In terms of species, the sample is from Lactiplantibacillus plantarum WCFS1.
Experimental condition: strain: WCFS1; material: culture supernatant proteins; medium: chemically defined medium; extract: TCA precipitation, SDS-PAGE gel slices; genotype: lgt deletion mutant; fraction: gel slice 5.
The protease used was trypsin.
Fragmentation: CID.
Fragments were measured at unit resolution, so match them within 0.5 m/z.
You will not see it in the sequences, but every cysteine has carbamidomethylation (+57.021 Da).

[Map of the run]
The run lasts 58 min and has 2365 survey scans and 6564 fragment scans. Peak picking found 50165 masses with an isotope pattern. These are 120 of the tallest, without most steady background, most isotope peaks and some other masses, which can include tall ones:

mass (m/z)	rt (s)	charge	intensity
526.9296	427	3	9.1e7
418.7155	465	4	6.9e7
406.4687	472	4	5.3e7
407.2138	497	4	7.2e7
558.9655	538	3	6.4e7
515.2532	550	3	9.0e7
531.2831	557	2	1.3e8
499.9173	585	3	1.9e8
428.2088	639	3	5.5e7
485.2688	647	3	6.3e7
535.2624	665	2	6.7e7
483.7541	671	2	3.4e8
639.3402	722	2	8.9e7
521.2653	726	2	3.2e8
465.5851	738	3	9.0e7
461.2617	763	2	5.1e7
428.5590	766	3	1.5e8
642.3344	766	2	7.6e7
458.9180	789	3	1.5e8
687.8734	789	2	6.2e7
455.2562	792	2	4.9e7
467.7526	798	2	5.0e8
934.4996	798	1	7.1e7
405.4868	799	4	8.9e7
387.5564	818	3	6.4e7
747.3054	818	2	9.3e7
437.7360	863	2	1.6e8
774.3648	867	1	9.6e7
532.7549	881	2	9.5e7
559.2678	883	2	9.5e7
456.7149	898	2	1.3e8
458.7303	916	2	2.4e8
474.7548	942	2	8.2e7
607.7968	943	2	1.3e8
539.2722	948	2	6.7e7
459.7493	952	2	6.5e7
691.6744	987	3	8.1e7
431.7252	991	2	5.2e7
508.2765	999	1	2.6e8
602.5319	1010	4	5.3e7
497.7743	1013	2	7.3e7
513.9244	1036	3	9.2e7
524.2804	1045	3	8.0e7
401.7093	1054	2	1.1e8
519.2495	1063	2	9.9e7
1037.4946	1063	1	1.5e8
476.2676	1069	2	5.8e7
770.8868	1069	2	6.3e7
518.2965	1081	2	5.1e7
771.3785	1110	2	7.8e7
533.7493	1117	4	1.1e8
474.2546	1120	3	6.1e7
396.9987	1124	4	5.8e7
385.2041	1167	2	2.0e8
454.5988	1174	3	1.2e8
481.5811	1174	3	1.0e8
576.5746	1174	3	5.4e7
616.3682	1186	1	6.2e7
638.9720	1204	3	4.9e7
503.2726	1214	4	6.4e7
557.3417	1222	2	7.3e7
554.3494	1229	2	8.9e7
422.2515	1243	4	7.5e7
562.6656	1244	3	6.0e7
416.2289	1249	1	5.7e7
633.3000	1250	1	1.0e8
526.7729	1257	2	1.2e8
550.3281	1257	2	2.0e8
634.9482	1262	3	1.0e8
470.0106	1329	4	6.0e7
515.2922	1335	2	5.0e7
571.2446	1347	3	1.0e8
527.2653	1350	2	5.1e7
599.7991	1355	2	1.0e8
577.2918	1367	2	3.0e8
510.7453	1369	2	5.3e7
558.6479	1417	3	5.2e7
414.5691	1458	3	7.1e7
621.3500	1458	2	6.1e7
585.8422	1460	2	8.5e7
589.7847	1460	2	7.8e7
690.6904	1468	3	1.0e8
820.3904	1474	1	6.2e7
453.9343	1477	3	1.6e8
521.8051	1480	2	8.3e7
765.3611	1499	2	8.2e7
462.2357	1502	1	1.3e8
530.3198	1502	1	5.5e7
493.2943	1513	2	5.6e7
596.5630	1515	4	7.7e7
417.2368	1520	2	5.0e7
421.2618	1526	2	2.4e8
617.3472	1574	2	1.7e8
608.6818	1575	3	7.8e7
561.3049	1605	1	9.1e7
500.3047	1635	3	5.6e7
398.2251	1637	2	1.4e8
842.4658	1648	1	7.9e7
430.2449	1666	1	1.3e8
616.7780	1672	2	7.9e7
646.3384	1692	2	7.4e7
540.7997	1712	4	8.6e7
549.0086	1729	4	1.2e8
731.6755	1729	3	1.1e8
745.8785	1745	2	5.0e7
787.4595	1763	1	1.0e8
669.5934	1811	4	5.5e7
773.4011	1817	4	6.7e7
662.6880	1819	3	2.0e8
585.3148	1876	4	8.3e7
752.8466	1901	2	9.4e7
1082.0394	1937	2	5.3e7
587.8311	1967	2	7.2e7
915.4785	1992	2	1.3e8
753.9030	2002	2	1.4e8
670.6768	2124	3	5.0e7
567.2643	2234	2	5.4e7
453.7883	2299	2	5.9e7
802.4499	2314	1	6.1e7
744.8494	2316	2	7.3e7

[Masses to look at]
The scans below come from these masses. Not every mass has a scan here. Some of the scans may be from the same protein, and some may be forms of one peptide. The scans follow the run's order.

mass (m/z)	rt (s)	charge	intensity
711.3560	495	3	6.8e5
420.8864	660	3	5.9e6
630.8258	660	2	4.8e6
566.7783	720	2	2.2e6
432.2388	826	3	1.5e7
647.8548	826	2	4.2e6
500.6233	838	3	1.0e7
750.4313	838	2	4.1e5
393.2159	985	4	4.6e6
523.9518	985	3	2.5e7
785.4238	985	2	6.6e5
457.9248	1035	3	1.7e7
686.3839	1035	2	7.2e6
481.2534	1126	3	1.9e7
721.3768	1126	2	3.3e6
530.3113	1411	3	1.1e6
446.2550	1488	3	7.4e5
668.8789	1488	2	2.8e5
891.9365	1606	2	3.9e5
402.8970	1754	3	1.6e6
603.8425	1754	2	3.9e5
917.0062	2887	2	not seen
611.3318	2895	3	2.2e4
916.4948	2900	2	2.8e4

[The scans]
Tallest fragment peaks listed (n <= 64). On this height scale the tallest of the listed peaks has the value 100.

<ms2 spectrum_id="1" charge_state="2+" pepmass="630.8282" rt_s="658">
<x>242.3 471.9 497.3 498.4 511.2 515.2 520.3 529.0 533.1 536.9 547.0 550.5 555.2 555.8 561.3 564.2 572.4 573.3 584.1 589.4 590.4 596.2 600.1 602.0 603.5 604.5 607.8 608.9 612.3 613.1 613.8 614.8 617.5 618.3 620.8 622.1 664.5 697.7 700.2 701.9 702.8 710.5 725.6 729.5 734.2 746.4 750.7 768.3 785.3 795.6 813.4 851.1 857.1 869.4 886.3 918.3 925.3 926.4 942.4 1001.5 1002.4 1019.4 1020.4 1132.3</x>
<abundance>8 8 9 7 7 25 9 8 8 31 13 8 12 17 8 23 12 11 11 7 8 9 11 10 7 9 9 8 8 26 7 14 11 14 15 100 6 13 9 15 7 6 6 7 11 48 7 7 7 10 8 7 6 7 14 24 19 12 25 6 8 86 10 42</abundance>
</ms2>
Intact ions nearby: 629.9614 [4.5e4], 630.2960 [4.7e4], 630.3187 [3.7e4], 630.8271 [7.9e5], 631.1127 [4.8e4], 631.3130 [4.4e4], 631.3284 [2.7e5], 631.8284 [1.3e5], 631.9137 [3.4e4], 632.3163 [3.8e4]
Fragment ions: 561.3 y5 | 746.4 y7 +GK | 918.3 y9 +GD | 1019.4 y10 +T | 1132.3 y11 +I | 515.2 b5 | 700.2 b7 +GK | 813.4 b8 +L | 942.4 b9 +E | 564.2 b11 2+ +NA | 1001.5 y10-H2O | 1002.4 y10-NH3 | 497.3 b5-H2O | 555.2 b6-NH3 | 622.1 precursor-H2O 2+ | 1020.4 y10 M+1
Putative IDs: {"KITGDGKLENAD": 0.99}

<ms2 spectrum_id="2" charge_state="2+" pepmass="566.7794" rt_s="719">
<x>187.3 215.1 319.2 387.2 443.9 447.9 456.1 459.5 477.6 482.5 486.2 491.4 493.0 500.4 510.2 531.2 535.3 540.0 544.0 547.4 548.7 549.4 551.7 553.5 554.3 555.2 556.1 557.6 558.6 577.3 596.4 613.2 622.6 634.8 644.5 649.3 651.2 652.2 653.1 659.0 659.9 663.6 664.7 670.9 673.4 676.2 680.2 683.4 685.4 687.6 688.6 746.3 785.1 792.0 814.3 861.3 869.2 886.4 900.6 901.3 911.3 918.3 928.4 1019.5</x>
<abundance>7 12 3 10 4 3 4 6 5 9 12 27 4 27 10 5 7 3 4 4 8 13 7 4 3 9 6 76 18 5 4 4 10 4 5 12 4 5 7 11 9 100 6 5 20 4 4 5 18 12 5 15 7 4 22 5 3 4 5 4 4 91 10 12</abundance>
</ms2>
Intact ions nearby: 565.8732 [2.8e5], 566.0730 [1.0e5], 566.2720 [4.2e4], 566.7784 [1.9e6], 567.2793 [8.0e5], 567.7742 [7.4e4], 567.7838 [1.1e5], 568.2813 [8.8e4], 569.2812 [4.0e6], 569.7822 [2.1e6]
Compared with scan 1, this peptide measures about 128.10 Da lighter. Recurring here: scan 1's y7, y9 and y10. Moved by the same mass, divided by the ion's charge: scan 1's b5 to 387.2 (b4 here), b8 to 685.4 (b7 here), b9 to 814.3 (b8 here), b11 2+ to 500.4 (b10 2+ here).
Fragment ions: 319.2 y3 +NAD | 746.3 y7 | 861.3 y8 +D | 918.3 y9 +G | 1019.5 y10 +T | 510.2 y10 2+ | 215.1 b2 +IT | 387.2 b4 +GD | 685.4 b7 +GKL | 814.3 b8 +E | 928.4 b9 +N | 500.4 b10 2+ +A | 901.3 y9-NH3 | 555.2 b6-NH3 | 557.6 precursor-H2O 2+
Putative IDs: {"ITGDGKLENAD": 0.99}

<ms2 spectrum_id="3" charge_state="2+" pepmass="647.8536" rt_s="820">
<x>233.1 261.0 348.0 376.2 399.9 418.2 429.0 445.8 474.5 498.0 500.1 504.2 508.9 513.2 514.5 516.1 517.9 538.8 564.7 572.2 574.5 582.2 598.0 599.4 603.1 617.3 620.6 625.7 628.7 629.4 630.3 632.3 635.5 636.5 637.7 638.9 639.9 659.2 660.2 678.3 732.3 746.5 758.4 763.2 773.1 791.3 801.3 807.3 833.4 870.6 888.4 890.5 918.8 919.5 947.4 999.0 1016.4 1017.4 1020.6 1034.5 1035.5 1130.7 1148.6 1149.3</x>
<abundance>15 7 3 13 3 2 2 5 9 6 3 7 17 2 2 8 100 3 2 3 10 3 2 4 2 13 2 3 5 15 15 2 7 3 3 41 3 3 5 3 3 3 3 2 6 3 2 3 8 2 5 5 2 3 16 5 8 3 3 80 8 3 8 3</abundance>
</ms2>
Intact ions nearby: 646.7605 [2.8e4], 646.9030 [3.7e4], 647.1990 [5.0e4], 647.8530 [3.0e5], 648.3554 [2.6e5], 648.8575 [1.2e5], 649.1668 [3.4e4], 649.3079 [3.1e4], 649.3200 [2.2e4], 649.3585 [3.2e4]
Fragment ions: 376.2 y3 +TQK | 504.2 y4 +K | 617.3 y5 +I | 746.5 y6 +E | 833.4 y7 +S | 890.5 y8 +G | 445.8 y8 2+ | 947.4 y9 +G | 474.5 y9 2+ | 1034.5 y10 +S | 517.9 y10 2+ | 574.5 y11 2+ +I | 348.0 b3 +FIS | 678.3 b7 | 791.3 b8 +I | 919.5 b9 +K | 1020.6 b10 +T | 1148.6 b11 +Q | 1016.4 y10-H2O | 508.9 y10-H2O 2+ | 660.2 b7-H2O | 233.1 a2 | 638.9 precursor-H2O 2+ | 1035.5 y10 M+1
Putative IDs: {"FISGGSEIKTQK": 0.99}

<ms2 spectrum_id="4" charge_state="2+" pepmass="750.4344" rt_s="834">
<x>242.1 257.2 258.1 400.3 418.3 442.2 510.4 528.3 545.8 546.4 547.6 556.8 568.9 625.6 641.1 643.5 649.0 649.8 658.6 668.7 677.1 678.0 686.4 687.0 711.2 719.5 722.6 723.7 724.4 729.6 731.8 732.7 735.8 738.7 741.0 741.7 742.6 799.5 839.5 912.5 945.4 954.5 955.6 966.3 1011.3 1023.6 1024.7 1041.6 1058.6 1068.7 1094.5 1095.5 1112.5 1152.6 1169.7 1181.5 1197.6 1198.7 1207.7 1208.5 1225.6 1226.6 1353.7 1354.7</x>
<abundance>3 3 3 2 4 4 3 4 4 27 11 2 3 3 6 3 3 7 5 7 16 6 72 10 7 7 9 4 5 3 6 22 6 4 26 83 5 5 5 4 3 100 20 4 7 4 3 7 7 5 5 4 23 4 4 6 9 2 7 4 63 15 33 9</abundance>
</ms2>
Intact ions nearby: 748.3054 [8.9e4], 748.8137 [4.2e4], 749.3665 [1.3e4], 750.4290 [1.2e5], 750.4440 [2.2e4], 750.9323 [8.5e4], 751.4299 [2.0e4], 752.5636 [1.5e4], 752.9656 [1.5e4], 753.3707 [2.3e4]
Fragment ions: 546.4 y5 | 945.4 y8 +RQD | 1058.6 y9 +L | 442.2 b4 | 839.5 b7 +LRQ | 954.5 b8 +D | 1011.3 b9 +G | 1112.5 b10 +T | 1225.6 b11 +L | 1353.7 b12 +K | 257.2 y2-H2O | 528.3 y5-H2O | 1041.6 y9-NH3 | 1094.5 b10-H2O | 1207.7 b11-H2O | 1197.6 a11 | 741.7 precursor-H2O 2+ | 955.6 b8 M+1 | 1226.6 b11 M+1 | 1354.7 b12 M+1
Putative IDs: {"AIQELRQDGTLKK": 0.99}

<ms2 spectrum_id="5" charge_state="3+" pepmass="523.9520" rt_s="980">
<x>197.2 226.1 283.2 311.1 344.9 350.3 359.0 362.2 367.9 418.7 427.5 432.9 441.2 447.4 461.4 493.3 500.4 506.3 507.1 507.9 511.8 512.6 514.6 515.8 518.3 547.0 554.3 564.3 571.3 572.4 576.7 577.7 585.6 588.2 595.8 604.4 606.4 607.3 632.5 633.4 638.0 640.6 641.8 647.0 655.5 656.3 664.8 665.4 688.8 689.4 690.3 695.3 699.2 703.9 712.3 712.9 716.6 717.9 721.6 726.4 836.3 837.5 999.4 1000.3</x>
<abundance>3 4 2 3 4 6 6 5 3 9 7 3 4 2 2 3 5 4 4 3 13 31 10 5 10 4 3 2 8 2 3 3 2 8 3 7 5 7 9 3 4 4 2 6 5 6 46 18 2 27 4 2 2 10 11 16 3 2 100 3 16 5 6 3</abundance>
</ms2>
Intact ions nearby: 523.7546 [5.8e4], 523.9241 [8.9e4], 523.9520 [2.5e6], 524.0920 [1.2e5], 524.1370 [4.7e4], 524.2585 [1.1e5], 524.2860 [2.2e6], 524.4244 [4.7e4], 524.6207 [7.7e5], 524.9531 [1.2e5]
Fragment ions: 362.2 y3 +TNK | 632.5 y6 +GNV | 689.4 y7 +G | 836.3 y8 +F | 418.7 y8 2+ | 999.4 y9 +Y | 500.4 y9 2+ | 564.3 y10 2+ +K | 664.8 y12 2+ +SN | 721.6 y13 2+ +L | 571.3 b5 | 441.2 b7 2+ +YF | 712.3 b13 2+ or y13-H2O 2+ | 518.3 precursor-H2O 3+ | 572.4 b5 M+1 | 633.4 y6 M+1 | 690.3 y7 M+1 | 1000.3 y9 M+1
Putative IDs: {"KLSNKYFGGNVTNK": 0.99}

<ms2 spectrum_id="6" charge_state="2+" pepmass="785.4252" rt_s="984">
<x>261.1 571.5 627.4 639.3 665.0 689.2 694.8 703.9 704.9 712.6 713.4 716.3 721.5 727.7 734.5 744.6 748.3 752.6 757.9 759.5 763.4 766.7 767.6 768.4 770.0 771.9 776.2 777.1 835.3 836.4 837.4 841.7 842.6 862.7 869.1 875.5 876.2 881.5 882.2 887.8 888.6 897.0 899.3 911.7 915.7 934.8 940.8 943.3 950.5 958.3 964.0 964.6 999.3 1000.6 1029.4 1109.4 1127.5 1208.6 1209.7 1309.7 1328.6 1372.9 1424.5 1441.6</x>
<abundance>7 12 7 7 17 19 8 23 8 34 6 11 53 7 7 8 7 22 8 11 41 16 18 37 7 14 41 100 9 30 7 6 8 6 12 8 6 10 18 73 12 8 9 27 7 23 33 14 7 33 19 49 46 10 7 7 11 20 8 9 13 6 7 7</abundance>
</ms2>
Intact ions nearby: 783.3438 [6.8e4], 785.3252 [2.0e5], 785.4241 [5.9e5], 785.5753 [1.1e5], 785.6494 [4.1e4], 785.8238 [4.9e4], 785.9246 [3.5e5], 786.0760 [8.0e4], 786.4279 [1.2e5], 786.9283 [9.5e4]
The same neutral mass as scan 5, in a different charge state and at about the same time. The peaks in common include that scan's b5, y7, y8, y9, y12 2+ and y13 2+.
Fragment ions: 261.1 y2 +NK | 689.2 y7 | 836.4 y8 +F | 999.3 y9 +Y | 1127.5 y10 +K | 1328.6 y12 +SN | 665.0 y12 2+ | 1441.6 y13 +L | 721.5 y13 2+ | 571.5 b5 | 734.5 b6 +Y | 881.5 b7 +F | 1208.6 b11 | 1309.7 b12 +T | 1424.5 y13-NH3 | 716.3 b6-H2O | 712.6 b13 2+ or y13-H2O 2+ | 776.2 precursor-H2O 2+ | 837.4 y8 M+1 | 1209.7 b11 M+1
Putative IDs: {"KLSNKYFGGNVTNK": 0.99}

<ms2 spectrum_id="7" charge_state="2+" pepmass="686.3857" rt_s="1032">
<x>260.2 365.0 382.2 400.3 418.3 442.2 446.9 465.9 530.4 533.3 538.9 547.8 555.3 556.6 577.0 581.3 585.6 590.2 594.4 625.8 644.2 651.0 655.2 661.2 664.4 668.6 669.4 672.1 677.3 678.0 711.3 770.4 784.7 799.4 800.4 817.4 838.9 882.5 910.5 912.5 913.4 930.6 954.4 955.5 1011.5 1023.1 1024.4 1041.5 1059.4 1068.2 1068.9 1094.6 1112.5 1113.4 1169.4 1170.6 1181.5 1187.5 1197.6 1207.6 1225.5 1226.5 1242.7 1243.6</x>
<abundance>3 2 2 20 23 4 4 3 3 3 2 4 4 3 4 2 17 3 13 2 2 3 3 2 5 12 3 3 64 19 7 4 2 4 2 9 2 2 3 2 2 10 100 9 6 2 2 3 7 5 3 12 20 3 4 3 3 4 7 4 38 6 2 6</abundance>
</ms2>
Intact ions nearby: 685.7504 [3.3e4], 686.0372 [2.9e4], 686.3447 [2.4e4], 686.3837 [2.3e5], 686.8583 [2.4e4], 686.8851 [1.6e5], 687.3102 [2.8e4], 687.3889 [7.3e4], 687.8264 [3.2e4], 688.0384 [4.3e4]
Compared with scan 4, the neutral mass is about 128.10 Da lighter. Recurring here: that scan's b4, b8, b9, b10 and b11. Shifted by that mass: that scan's b7 to 711.3 (b6 here), y5 to 418.3 (y4 here), y8 to 817.4 (y7 here), y9 to 930.6 (y8 here).
Fragment ions: 260.2 y2 +LK | 418.3 y4 +GT | 533.3 y5 +D | 661.2 y6 +Q | 817.4 y7 +R | 930.6 y8 +L | 465.9 y8 2+ | 530.4 y9 2+ +E | 1187.5 y10 +Q | 594.4 y10 2+ | 651.0 y11 2+ +I | 442.2 b4 | 555.3 b5 +L | 711.3 b6 +R | 954.4 b8 +QD | 1011.5 b9 +G | 1112.5 b10 +T | 1225.5 b11 +L | 799.4 y7-H2O | 912.5 y8-H2O | 913.4 y8-NH3 | 1041.5 y9-H2O | 1094.6 b10-H2O | 1207.6 b11-H2O | 1197.6 a11 | 400.3 y4-H2O or y7-H2O 2+ | 677.3 precursor-H2O 2+ | 955.5 b8 M+1 | 1113.4 b10 M+1 | 1226.5 b11 M+1
Putative IDs: {"AIQELRQDGTLK": 0.99}

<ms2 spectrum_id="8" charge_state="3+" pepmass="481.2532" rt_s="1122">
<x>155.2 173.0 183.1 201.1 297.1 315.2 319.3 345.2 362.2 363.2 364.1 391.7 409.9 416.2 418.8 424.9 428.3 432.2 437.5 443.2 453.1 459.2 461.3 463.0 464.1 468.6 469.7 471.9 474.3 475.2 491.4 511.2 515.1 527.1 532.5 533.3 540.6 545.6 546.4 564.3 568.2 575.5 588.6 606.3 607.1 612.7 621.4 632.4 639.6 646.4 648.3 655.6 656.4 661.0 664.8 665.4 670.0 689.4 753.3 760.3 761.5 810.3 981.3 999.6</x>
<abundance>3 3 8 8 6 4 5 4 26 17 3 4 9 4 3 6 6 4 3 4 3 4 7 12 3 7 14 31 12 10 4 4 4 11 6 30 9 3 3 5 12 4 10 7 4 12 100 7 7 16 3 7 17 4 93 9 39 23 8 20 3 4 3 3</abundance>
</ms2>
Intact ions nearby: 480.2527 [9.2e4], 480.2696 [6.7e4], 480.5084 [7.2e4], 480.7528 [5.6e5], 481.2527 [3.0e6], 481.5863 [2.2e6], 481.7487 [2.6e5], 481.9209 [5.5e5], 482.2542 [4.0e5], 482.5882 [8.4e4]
Compared with scan 5, this peptide measures about 128.10 Da lighter. Recurring here: that scan's y3, y6, y7, y8 2+, y9, y10 2+ and y12 2+.
Fragment ions: 362.2 y3 +TNK | 461.3 y4 +V | 575.5 y5 +N | 632.4 y6 +G | 689.4 y7 +G | 418.8 y8 2+ +F | 999.6 y9 +Y | 564.3 y10 2+ +K | 621.4 y11 2+ +N | 664.8 y12 2+ +S | 201.1 b2 +LS | 315.2 b3 +N | 606.3 b5 +KY | 753.3 b6 +F | 540.6 b10 2+ | 648.3 b12 2+ +TN | 409.9 y8-H2O 2+ | 297.1 b3-H2O
Putative IDs: {"LSNKYFGGNVTNK": 0.99}

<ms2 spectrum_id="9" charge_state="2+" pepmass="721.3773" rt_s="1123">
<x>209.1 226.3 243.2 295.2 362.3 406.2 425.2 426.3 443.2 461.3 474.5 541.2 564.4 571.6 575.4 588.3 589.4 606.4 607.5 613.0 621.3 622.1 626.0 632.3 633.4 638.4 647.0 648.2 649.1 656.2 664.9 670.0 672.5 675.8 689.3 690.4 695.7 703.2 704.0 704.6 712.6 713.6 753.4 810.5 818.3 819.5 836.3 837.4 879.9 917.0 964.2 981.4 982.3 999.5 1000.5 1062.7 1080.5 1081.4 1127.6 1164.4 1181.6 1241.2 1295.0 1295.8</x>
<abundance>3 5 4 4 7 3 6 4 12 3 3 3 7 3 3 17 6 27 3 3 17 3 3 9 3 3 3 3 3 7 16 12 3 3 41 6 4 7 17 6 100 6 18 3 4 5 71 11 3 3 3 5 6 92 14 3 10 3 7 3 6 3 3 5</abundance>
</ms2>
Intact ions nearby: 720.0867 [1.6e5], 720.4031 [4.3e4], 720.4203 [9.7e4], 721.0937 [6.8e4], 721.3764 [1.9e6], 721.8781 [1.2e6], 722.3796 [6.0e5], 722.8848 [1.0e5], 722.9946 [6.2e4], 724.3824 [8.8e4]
The same neutral mass as scan 8, in a different charge state and at about the same time. The peaks in common include scan 8's y4, y5, y6, y7, y9, y10 2+, y11 2+ and y12 2+.
Fragment ions: 362.3 y3 +TNK | 461.3 y4 +V | 575.4 y5 +N | 632.3 y6 +G | 689.3 y7 +G | 836.3 y8 +F | 999.5 y9 +Y | 1127.6 y10 +K | 564.4 y10 2+ | 621.3 y11 2+ +N | 664.9 y12 2+ +S | 443.2 b4 | 606.4 b5 +Y | 753.4 b6 +F | 810.5 b7 +G | 1080.5 b10 +GNV | 1181.6 b11 +T | 1295.8 b12 +N | 243.2 y2-H2O | 818.3 y8-H2O | 588.3 b5-H2O | 1062.7 b10-H2O | 712.6 precursor-H2O 2+ | 607.5 b5 M+1 | 633.4 y6 M+1 | 690.4 y7 M+1 | 837.4 y8 M+1 | 1000.5 y9 M+1 | 1081.4 b10 M+1
Putative IDs: {"LSNKYFGGNVTNK": 0.99}

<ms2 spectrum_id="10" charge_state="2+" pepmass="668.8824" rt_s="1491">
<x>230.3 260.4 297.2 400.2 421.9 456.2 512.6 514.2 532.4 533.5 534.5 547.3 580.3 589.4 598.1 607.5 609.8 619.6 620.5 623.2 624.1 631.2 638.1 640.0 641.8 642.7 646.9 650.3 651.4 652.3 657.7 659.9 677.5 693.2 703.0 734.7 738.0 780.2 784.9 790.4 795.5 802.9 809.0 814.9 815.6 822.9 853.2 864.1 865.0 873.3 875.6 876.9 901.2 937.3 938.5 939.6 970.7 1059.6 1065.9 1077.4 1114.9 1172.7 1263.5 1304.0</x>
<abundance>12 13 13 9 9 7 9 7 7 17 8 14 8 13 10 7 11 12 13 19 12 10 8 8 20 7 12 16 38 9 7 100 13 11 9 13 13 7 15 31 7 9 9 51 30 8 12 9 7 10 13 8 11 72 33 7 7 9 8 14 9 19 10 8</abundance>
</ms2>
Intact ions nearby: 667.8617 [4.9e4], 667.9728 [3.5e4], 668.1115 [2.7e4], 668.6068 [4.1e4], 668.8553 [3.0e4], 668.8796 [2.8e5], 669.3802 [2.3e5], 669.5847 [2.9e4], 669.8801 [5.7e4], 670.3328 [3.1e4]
Fragment ions: 260.4 y2 +IK | 677.5 y7 | 790.4 y8 +I | 937.3 y9 +F | 400.2 b4 | 547.3 b5 +F | 1077.4 b11 | 1059.6 b11-H2O | 1172.7 b12-H2O | 533.5 y10 2+ or y5 | 659.9 precursor-H2O 2+ | 938.5 y9 M+1
Putative IDs: {"ASLKFISGGSEIK": 0.99}

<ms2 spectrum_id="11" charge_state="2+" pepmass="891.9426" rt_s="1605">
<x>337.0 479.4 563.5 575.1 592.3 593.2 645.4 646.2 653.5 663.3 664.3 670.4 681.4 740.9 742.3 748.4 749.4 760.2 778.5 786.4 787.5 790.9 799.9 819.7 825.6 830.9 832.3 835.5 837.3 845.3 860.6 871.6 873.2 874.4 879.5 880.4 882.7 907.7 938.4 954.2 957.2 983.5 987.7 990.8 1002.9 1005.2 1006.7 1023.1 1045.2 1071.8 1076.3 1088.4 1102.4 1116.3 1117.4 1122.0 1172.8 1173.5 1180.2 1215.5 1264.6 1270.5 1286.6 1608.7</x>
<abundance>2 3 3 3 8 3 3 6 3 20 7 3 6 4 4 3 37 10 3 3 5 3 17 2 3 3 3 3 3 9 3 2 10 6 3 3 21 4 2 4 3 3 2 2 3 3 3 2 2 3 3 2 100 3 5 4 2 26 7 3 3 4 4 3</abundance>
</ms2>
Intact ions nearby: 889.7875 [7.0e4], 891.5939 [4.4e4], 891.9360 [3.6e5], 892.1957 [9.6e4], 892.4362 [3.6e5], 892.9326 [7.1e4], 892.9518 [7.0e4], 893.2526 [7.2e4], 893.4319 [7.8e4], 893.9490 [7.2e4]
Fragment ions: 748.4 y6 | 845.3 y7 +P | 1102.4 y9 +PC | 1173.5 y10 +A | 1286.6 y11 +L | 749.4 y13 2+ +PN | 799.9 y14 2+ +T | 835.5 y15 2+ +A | 681.4 b7 | 778.5 b8 +P | 938.4 b9 +C | 1608.7 b15 | 592.3 b6-H2O | 663.3 b7-H2O | 882.7 precursor-H2O 2+
Putative IDs: {"LATPNLAPCPNCGELR": 0.99}

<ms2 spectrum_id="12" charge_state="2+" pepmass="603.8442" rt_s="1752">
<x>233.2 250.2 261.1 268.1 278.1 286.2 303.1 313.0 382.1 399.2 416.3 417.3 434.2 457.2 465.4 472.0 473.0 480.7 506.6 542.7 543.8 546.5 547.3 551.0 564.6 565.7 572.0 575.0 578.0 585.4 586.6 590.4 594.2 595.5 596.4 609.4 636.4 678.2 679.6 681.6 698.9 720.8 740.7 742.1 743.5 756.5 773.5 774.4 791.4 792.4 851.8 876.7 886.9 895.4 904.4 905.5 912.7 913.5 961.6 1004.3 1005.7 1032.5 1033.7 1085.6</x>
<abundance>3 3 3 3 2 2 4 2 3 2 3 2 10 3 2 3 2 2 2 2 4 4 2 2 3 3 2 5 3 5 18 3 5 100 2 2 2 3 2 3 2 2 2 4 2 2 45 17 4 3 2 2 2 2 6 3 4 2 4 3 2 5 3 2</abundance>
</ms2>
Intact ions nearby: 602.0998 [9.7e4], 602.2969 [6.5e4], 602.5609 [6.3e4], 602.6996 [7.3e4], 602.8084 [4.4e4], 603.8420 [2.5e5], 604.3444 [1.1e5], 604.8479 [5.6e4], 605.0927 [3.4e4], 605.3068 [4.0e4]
Fragment ions: 303.1 y3 +GAR | 773.5 y7 | 465.4 y8 2+ +R | 278.1 b2 +NY | 434.2 b3 +R | 791.4 b6 +PFL | 904.4 b7 +L | 961.6 b8 +G | 1032.5 b9 +A | 399.2 y4-NH3 | 756.5 y7-NH3 | 261.1 b2-NH3 | 250.2 a2 | 905.5 b7 M+1
Putative IDs: {"NYRPFLLGAR": 0.99}

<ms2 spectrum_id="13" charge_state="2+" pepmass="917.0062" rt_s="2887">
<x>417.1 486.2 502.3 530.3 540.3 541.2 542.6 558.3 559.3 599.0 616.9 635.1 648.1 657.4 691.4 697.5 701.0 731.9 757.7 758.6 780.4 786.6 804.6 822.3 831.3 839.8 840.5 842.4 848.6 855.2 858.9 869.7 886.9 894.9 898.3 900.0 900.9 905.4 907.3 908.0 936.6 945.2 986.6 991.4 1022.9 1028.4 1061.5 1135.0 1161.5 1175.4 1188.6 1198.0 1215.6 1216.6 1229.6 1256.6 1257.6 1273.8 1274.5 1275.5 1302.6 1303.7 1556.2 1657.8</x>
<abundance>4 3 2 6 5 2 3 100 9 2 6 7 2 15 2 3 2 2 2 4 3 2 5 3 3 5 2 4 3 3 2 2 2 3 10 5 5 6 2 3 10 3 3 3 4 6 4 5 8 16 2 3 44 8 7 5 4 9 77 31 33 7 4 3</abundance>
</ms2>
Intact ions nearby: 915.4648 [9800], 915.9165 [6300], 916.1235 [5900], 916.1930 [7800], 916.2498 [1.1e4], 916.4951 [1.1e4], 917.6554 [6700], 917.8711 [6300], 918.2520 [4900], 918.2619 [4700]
Fragment ions: 558.3 y5 | 657.4 y6 +V | 804.6 y7 +F | 1215.6 y10 +PQW | 1302.6 y11 +S | 417.1 b4 | 530.3 b5 +I | 842.4 b8 +SPQ | 1028.4 b9 +W | 1175.4 b10 +F | 1274.5 b11 +V | 1657.8 b15 | 540.3 y5-H2O | 1256.6 b11-H2O | 502.3 a5 | 559.3 y5 M+1 | 1216.6 y10 M+1 | 1275.5 b11 M+1 | 1303.7 y11 M+1
Putative IDs: {"AVFVISPQWFVPQGTR isolated at M+1": 0.99}

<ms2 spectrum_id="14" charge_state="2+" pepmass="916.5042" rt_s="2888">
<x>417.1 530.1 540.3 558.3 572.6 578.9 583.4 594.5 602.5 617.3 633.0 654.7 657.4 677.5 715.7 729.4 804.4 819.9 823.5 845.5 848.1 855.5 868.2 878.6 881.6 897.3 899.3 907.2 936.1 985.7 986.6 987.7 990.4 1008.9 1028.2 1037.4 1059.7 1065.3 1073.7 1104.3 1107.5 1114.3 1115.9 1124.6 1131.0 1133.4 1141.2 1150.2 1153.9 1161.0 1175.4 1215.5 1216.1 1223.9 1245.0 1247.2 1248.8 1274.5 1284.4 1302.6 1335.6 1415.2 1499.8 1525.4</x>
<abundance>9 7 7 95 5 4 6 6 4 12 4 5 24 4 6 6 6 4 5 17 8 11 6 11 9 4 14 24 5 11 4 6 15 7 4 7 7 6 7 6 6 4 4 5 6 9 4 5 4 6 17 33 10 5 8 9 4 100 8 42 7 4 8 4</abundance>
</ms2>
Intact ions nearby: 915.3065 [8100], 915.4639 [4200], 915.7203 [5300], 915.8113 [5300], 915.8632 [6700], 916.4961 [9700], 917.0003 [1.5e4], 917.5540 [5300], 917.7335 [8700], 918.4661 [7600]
Fragment ions: 558.3 y5 | 657.4 y6 +V | 804.4 y7 +F | 990.4 y8 +W | 1215.5 y10 +PQ | 1302.6 y11 +S | 417.1 b4 | 530.1 b5 +I | 617.3 b6 +S | 1175.4 b10 | 1274.5 b11 +V | 1499.8 b13 +PQ | 540.3 y5-H2O | 1284.4 y11-H2O | 907.2 precursor-H2O 2+
Putative IDs: {"AVFVISPQWFVPQGTR": 0.99}

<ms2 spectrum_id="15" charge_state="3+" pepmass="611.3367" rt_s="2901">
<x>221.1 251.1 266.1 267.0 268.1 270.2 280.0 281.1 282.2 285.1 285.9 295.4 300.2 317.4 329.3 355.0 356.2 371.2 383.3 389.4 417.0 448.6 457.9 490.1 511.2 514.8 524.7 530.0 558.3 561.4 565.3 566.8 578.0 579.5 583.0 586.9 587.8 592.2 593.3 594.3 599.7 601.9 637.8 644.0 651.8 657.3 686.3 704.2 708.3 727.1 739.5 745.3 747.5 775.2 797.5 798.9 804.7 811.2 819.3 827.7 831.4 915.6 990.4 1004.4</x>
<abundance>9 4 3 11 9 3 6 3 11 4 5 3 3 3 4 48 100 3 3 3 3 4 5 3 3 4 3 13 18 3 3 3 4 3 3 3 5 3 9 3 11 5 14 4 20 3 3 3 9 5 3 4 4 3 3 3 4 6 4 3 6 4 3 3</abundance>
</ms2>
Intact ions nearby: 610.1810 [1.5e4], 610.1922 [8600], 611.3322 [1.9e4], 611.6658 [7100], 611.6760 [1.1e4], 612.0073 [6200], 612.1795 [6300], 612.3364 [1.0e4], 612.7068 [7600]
Same neutral mass as scan 14, in a different charge state and at about the same time. The peaks in common include scan 14's y5, y6 and y8.
Fragment ions: 558.3 y5 | 657.3 y6 +V | 990.4 y8 +WF | 651.8 y11 2+ +SPQ | 708.3 y12 2+ +I | 637.8 b11 2+ | 599.7 y10-H2O 2+ or y10-NH3 2+
Putative IDs: {"AVFVISPQWFVPQGTR": 0.90}

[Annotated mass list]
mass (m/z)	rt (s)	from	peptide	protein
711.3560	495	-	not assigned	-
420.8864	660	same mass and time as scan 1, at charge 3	KITGDGKLENAD	Extracellular protein, MORN repeat family (F9UMC3)
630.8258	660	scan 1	KITGDGKLENAD	Extracellular protein, MORN repeat family (F9UMC3)
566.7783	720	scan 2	ITGDGKLENAD	Extracellular protein, MORN repeat family (F9UMC3)
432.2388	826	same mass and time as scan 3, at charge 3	FISGGSEIKTQK	Cystathionine ABC transporter, substrate binding protein (F9UTB8)
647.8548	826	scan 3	FISGGSEIKTQK	Cystathionine ABC transporter, substrate binding protein (F9UTB8)
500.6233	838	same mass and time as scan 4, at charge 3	AIQELRQDGTLKK	Cystathionine ABC transporter, substrate binding protein (F9UTB8)
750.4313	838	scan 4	AIQELRQDGTLKK	Cystathionine ABC transporter, substrate binding protein (F9UTB8)
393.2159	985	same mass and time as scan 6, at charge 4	KLSNKYFGGNVTNK	Cystathionine ABC transporter, substrate binding protein (F9UTB8)
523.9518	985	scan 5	KLSNKYFGGNVTNK	Cystathionine ABC transporter, substrate binding protein (F9UTB8)
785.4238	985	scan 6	KLSNKYFGGNVTNK	Cystathionine ABC transporter, substrate binding protein (F9UTB8)
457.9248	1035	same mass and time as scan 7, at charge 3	AIQELRQDGTLK	Cystathionine ABC transporter, substrate binding protein (F9UTB8)
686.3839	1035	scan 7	AIQELRQDGTLK	Cystathionine ABC transporter, substrate binding protein (F9UTB8)
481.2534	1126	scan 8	LSNKYFGGNVTNK	Cystathionine ABC transporter, substrate binding protein (F9UTB8)
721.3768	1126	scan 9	LSNKYFGGNVTNK	Cystathionine ABC transporter, substrate binding protein (F9UTB8)
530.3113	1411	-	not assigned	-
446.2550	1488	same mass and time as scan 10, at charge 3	ASLKFISGGSEIK	Cystathionine ABC transporter, substrate binding protein (F9UTB8)
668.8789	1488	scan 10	ASLKFISGGSEIK	Cystathionine ABC transporter, substrate binding protein (F9UTB8)
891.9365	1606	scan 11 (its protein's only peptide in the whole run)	LATPNLAPCPNCGELR	rpmF (rests on one peptide)
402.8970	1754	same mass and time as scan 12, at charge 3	NYRPFLLGAR	dltD
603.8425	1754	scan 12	NYRPFLLGAR	dltD
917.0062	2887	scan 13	AVFVISPQWFVPQGTR isolated at M+1	dltD
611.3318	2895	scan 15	AVFVISPQWFVPQGTR	dltD
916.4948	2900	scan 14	AVFVISPQWFVPQGTR	dltD

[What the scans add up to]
- Scans 1 and 2: 2 peptides of Extracellular protein, MORN repeat family (lp_0924, F9UMC3). These scans cover residues 116-127 of its 127 residues.
- Scans 3, 4, 5, 6, 7, 8, 9 and 10: 6 peptides of Cystathionine ABC transporter, substrate binding protein (lp_3214, F9UTB8). These scans cover residues 212-227 and 246-271 of its 271 residues.
- Scans 12, 13, 14 and 15: 2 peptides of Protein DltD (dltD, F9UPX5). These scans cover residues 94-103 and 126-141 of its 425 residues.